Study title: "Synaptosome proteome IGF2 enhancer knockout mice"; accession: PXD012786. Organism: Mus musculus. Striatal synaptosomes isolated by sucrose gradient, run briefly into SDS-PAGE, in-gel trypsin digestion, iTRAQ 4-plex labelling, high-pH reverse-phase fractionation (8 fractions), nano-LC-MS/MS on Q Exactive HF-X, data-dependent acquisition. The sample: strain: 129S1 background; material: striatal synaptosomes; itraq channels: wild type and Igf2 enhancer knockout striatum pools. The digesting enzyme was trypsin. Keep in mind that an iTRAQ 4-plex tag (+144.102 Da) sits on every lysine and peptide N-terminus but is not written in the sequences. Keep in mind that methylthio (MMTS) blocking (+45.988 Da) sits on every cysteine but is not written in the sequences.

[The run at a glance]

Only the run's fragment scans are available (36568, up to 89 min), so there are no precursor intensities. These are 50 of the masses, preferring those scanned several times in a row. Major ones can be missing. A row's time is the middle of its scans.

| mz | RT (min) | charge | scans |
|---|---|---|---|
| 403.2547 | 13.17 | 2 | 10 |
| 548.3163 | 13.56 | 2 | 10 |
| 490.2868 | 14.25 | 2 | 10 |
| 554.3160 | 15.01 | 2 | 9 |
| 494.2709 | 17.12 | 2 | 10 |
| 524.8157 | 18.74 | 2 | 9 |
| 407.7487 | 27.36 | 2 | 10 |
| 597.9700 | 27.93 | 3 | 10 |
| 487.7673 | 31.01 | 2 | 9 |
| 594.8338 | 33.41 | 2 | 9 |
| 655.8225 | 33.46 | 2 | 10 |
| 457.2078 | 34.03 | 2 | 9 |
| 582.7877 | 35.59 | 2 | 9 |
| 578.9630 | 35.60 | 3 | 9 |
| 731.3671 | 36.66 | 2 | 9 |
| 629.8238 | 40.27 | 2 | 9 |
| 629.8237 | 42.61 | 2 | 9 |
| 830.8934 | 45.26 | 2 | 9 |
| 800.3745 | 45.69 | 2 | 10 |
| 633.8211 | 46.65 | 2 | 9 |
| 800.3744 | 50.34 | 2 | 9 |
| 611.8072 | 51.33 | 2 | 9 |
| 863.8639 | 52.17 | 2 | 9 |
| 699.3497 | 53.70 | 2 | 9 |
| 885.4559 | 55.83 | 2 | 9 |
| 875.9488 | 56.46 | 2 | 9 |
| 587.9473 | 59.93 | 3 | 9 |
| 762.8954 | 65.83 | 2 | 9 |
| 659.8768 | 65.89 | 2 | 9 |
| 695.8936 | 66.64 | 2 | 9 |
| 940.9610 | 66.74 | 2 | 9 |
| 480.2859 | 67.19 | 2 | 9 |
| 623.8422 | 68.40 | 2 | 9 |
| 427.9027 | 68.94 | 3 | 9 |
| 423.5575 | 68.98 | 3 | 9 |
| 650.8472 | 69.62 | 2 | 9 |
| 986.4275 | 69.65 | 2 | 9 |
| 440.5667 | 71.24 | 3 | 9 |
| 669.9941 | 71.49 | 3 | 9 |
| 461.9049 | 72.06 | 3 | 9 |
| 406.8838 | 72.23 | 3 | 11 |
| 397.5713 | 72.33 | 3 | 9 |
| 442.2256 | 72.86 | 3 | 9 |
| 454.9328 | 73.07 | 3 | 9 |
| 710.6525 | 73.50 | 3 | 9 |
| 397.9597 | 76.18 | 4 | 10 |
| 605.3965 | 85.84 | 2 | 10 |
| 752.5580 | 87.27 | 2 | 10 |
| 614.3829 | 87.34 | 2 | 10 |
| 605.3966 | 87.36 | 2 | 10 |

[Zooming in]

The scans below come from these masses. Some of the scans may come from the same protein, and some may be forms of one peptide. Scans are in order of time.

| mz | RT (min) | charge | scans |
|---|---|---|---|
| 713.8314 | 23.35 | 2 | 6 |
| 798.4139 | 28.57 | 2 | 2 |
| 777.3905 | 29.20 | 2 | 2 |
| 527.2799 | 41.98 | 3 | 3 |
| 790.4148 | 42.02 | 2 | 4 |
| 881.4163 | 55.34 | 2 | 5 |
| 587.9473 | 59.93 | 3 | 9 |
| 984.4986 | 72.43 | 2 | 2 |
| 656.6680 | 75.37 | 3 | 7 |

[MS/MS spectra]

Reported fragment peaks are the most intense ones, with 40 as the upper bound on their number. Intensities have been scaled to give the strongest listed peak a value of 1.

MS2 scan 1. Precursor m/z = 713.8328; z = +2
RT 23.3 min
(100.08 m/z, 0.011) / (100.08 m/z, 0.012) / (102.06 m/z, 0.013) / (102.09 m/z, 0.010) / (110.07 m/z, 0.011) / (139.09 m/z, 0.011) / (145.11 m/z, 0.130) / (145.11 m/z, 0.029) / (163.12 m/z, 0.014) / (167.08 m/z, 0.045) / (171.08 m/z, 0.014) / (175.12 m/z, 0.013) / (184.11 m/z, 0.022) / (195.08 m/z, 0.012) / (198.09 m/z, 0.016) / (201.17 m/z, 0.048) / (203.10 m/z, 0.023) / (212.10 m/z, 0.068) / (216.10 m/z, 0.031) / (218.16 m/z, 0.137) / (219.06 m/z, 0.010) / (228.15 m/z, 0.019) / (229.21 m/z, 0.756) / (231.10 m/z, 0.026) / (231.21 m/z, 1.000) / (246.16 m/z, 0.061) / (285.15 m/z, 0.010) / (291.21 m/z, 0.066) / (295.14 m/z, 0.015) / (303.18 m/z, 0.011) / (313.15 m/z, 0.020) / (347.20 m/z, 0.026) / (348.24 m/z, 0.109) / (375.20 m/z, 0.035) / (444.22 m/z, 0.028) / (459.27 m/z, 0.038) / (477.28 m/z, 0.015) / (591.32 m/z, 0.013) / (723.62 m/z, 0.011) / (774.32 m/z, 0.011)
Candidate: TECPNTNEGK, 85%; or another sequence or form, 15%
Protein: MICOS complex subunit Mic60 (Immt, Q8CAQ8)
Matched peaks:
291.21,y1
348.24,y2
477.28,y3
591.32,y4
246.16,b1
375.20,b2
459.27,y3-H2O
218.16,a1
347.20,a2
102.06,immonium E
145.11,intact tag

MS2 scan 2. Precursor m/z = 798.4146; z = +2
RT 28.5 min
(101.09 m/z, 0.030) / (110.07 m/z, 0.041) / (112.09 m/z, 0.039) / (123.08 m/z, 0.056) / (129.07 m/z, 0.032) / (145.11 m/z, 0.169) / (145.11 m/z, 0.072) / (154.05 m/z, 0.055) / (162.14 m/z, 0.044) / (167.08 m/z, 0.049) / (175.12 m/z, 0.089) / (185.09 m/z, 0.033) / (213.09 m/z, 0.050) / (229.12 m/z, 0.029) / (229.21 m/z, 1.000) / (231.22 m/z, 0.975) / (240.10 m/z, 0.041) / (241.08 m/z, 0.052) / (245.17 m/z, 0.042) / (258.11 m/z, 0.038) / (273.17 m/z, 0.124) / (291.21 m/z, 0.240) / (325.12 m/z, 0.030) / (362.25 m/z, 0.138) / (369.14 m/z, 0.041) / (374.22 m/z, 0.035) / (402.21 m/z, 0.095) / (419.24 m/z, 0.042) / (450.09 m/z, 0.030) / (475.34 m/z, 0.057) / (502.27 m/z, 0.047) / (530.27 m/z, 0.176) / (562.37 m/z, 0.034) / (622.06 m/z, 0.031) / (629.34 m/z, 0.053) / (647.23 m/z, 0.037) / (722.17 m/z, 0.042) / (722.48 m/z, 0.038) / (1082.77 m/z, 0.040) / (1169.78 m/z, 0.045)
Candidate: QEQVEM[+15.9949]ESLAK, 99%
Protein: MICOS complex subunit Mic60 (Immt, Q8CAQ8)
Matched peaks:
291.21,y1
362.25,y2
475.34,y3
562.37,y4
273.17,b1
402.21,b2
530.27,b3
629.34,b4
245.17,a1
374.22,a2
502.27,a3
145.11,intact tag

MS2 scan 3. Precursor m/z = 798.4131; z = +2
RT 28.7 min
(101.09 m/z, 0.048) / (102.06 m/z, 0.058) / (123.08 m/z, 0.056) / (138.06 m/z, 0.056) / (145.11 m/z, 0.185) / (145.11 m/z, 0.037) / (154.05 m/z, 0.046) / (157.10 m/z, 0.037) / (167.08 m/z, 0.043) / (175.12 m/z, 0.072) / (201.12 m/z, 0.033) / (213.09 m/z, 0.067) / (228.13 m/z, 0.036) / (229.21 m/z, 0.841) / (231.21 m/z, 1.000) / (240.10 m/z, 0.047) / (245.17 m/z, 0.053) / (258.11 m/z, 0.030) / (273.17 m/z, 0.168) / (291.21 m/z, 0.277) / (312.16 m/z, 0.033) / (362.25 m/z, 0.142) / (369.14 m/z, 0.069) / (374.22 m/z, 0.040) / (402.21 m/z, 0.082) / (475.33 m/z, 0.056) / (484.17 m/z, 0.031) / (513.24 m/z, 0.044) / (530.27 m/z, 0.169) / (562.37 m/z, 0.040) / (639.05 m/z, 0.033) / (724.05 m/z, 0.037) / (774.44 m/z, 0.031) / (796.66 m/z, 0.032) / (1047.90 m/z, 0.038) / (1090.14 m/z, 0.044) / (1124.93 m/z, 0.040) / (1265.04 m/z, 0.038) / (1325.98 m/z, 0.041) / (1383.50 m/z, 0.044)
Same precursor as scan 2 and at about the same time. The peaks in common include that scan's b1, b2, b3, y1, y2, y3 and y4.
Candidate: QEQVEM[+15.9949]ESLAK, 99%
Protein: MICOS complex subunit Mic60 (Immt, Q8CAQ8)
Matched peaks:
291.21,y1
362.25,y2
475.33,y3
562.37,y4
273.17,b1
402.21,b2
530.27,b3
513.24,b3-NH3
245.17,a1
374.22,a2
102.06,immonium E
145.11,intact tag

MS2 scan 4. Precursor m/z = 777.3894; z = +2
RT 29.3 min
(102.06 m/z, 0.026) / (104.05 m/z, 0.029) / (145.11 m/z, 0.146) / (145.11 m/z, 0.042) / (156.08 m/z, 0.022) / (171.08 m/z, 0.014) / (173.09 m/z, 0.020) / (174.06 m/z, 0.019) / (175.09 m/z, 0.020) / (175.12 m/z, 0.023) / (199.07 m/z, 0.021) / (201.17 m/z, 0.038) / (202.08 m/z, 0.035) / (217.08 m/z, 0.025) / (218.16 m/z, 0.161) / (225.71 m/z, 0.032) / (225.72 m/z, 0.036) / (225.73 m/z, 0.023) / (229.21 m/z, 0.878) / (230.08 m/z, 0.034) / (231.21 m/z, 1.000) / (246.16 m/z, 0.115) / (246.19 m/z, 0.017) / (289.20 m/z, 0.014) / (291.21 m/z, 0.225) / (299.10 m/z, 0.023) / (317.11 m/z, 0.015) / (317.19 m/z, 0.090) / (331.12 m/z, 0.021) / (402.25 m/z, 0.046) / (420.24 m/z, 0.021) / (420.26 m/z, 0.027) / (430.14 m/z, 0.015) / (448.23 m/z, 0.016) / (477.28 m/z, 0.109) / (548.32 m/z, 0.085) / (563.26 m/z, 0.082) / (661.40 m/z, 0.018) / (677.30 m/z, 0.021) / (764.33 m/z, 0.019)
Candidate: TAMDNSEIAGEK, 99%
Protein: MICOS complex subunit Mic60 (Immt, Q8CAQ8)
Matched peaks:
291.21,y1
420.26,y2
477.28,y3
548.32,y4
661.40,y5
246.16,b1
317.19,b2
448.23,b3
563.26,b4
677.30,b5
764.33,b6
402.25,y2-H2O
218.16,a1
289.20,a2
420.24,a3
299.10,internal DNS-H2O
317.11,internal DNS
331.12,internal NSE
102.06,immonium E
104.05,immonium M
145.11,intact tag

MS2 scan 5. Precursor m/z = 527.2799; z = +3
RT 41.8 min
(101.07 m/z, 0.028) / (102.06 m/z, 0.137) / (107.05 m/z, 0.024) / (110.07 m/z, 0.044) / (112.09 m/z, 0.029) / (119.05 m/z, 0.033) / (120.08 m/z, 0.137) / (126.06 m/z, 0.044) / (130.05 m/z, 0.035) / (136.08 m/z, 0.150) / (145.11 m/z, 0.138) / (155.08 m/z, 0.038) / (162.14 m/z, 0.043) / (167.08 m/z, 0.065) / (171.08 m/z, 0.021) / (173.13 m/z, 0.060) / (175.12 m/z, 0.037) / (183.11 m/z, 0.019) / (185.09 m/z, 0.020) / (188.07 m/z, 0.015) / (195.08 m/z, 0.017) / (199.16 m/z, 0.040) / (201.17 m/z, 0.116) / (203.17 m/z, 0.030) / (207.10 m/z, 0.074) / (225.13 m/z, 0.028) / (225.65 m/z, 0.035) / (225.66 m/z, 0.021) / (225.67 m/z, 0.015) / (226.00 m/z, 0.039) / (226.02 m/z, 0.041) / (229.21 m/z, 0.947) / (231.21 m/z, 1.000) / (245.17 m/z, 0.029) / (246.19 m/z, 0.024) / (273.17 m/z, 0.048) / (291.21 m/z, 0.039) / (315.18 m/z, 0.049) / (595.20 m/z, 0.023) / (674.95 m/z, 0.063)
Candidate: QEQVEMESLAK, 60%; or another sequence or form, 40%
Protein: MICOS complex subunit Mic60 (Immt, Q8CAQ8), if the peptide is right
Matched peaks:
291.21,y1
273.17,b1
245.17,a1
101.07,immonium Q
102.06,immonium E
145.11,intact tag

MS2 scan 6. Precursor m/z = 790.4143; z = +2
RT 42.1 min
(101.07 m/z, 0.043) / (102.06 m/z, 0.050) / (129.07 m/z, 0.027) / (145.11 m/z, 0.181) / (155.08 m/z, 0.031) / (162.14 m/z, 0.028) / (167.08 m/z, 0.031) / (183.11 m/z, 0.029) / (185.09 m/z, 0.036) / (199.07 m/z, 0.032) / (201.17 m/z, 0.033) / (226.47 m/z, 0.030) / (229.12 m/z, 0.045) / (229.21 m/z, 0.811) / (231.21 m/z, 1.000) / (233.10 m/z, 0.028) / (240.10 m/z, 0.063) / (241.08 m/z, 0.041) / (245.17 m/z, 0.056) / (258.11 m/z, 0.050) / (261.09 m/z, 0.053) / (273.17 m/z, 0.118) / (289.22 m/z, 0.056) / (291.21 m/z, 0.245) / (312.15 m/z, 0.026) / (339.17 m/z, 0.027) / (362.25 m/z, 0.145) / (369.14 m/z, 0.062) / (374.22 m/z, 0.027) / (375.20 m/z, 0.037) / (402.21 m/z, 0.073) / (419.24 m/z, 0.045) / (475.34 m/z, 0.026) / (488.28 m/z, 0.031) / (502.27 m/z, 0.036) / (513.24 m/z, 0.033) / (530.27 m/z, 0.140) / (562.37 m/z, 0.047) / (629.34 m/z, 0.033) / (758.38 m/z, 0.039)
Compared with scan 3, this peptide measures about 16.00 Da lighter. Recurring here: scan 3's b1, b2, b3, y1, y2, y3 and y4.
Candidate: QEQVEMESLAK, 99%
Protein: MICOS complex subunit Mic60 (Immt, Q8CAQ8)
Matched peaks:
291.21,y1
362.25,y2
475.34,y3
562.37,y4
273.17,b1
402.21,b2
530.27,b3
629.34,b4
758.38,b5
513.24,b3-NH3
245.17,a1
374.22,a2
502.27,a3
101.07,immonium Q
102.06,immonium E
145.11,intact tag

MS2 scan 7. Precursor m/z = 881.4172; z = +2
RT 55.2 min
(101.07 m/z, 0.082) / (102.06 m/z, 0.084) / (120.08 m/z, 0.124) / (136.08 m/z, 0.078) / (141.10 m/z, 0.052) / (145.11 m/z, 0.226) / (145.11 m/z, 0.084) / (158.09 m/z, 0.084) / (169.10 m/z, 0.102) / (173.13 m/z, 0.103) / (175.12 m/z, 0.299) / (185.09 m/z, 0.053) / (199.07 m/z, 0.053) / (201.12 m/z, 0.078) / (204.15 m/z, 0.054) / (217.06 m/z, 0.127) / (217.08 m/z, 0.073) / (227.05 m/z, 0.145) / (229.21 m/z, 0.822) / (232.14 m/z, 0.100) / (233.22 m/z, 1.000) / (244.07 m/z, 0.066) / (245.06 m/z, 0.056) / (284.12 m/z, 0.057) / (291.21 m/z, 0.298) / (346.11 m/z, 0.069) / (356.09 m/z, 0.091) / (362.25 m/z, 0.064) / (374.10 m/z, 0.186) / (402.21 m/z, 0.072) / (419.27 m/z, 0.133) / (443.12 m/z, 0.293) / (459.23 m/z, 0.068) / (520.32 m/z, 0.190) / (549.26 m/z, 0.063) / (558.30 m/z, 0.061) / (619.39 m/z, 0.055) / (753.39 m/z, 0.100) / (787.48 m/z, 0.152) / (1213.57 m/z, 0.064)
Candidate: STSETTEEAFSSSVR, 90%
Protein: MICOS complex subunit Mic60 (Immt, Q8CAQ8)
Matched peaks:
175.12,y1
753.39,y7
1213.57,y11
232.14,b1
549.26,b4
158.09,y1-NH3
402.21,b3-H2O
204.15,a1
102.06,immonium E
120.08,immonium F
145.11,intact tag

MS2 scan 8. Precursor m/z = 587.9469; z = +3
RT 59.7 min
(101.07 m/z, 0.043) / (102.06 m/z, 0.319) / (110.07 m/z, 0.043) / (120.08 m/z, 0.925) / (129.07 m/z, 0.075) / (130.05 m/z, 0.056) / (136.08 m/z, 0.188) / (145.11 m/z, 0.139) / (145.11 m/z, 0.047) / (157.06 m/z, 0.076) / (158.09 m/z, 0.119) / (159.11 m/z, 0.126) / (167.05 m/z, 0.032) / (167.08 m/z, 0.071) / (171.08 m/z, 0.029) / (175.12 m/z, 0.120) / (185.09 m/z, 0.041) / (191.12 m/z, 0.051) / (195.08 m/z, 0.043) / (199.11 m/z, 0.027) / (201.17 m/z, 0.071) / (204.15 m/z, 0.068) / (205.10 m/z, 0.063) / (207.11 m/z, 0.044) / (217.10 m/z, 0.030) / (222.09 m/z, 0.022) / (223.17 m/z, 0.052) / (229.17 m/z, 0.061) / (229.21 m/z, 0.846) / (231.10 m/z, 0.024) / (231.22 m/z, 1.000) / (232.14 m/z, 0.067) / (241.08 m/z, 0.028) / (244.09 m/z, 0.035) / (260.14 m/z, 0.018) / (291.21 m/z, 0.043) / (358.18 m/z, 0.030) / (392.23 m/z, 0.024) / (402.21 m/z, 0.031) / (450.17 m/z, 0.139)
Candidate: STSETTEEAFSSSVR, 60%; or another sequence or form, 40%
Protein: MICOS complex subunit Mic60 (Immt, Q8CAQ8), if the peptide is right
Matched peaks:
175.12,y1
232.14,b1
158.09,y1-NH3
402.21,b3-H2O
204.15,a1
392.23,a3
102.06,immonium E
120.08,immonium F
145.11,intact tag

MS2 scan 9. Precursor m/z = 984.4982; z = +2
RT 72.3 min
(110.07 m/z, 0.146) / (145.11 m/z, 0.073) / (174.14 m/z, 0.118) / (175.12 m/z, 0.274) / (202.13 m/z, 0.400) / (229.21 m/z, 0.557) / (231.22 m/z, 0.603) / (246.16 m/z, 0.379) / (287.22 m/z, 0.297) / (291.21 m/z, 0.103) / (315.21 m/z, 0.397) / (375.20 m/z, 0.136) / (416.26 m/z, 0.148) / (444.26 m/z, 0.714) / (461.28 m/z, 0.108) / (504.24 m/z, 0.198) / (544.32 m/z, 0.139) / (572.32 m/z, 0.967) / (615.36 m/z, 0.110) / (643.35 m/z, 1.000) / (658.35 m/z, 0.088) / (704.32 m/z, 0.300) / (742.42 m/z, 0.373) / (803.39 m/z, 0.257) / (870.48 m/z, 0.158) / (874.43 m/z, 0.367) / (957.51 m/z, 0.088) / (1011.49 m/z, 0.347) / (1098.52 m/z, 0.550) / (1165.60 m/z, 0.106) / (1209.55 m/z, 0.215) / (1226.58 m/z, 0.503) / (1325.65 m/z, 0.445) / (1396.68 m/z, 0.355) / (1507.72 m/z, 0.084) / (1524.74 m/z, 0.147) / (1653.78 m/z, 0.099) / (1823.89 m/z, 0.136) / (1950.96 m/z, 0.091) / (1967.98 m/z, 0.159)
Candidate: GIEQAVQSHAVAEEEAR, 99%
Protein: MICOS complex subunit Mic60 (Immt, Q8CAQ8)
Matched peaks:
175.12,y1
246.16,y2
375.20,y3
504.24,y4
704.32,y6
803.39,y7
874.43,y8
1011.49,y9
1098.52,y10
1226.58,y11
1325.65,y12
1396.68,y13
1524.74,y14
1653.78,y15
202.13,b1
315.21,b2
444.26,b3
572.32,b4
643.35,b5
742.42,b6
870.48,b7
957.51,b8
1165.60,b10
1209.55,y11-NH3
1507.72,y14-NH3
174.14,a1
287.22,a2
416.26,a3
544.32,a4
615.36,a5
1967.98,parent
110.07,immonium H
145.11,intact tag

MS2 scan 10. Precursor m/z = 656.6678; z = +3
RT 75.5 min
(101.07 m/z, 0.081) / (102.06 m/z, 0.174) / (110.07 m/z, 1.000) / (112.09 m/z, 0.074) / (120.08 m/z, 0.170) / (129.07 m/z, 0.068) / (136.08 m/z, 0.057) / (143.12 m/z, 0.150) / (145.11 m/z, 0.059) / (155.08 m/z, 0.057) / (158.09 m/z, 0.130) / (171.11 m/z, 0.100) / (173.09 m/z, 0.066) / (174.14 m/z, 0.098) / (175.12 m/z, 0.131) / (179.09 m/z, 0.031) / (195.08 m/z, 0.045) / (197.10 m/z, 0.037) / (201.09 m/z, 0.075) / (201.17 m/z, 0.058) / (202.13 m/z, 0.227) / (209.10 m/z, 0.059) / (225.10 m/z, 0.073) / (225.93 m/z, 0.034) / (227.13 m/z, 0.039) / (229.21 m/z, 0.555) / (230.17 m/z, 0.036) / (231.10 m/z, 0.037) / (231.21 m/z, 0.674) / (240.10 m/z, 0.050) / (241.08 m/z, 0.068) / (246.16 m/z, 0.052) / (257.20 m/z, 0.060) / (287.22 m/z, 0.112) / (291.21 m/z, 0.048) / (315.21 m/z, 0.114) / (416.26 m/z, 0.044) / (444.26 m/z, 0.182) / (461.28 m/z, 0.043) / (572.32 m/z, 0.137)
Same neutral mass as scan 9, at another charge, but 3 min later. Shared peaks include that scan's b1, b2, b3, b4, y1 and y2.
Candidate: GIEQAVQSHAVAEEEAR, 90%
Protein: MICOS complex subunit Mic60 (Immt, Q8CAQ8)
Matched peaks:
175.12,y1
246.16,y2
202.13,b1
315.21,b2
444.26,b3
572.32,b4
158.09,y1-NH3
174.14,a1
287.22,a2
416.26,a3
143.12,internal AV-CO
171.11,internal AV
173.09,internal AE-CO
197.10,internal SH-CO
201.09,internal AE
209.10,internal HA
225.10,internal SH
101.07,immonium Q
102.06,immonium E
110.07,immonium H
112.09,immonium R-NH3
145.11,intact tag

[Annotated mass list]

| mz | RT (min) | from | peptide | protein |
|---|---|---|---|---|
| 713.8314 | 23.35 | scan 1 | TECPNTNEGK | Immt |
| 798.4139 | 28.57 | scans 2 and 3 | QEQVEM[+15.9949]ESLAK | Immt |
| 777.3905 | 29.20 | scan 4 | TAMDNSEIAGEK | Immt |
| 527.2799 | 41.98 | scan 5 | QEQVEMESLAK (uncertain) | Immt, if the peptide is right |
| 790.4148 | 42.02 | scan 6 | QEQVEMESLAK | Immt |
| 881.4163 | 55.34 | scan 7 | STSETTEEAFSSSVR | Immt |
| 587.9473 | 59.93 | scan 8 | STSETTEEAFSSSVR (uncertain) | Immt, if the peptide is right |
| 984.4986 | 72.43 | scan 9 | GIEQAVQSHAVAEEEAR | Immt |
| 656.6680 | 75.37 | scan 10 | GIEQAVQSHAVAEEEAR | Immt |

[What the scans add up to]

- Scans 1, 2, 3, 4, 6, 7, 9 and 10: 5 peptides of MICOS complex subunit Mic60 (Immt, Q8CAQ8). These scans cover residues 170-194, 211-221, 257-268 and 547-563 of its 757 residues. Scans 5 and 8 may belong here too.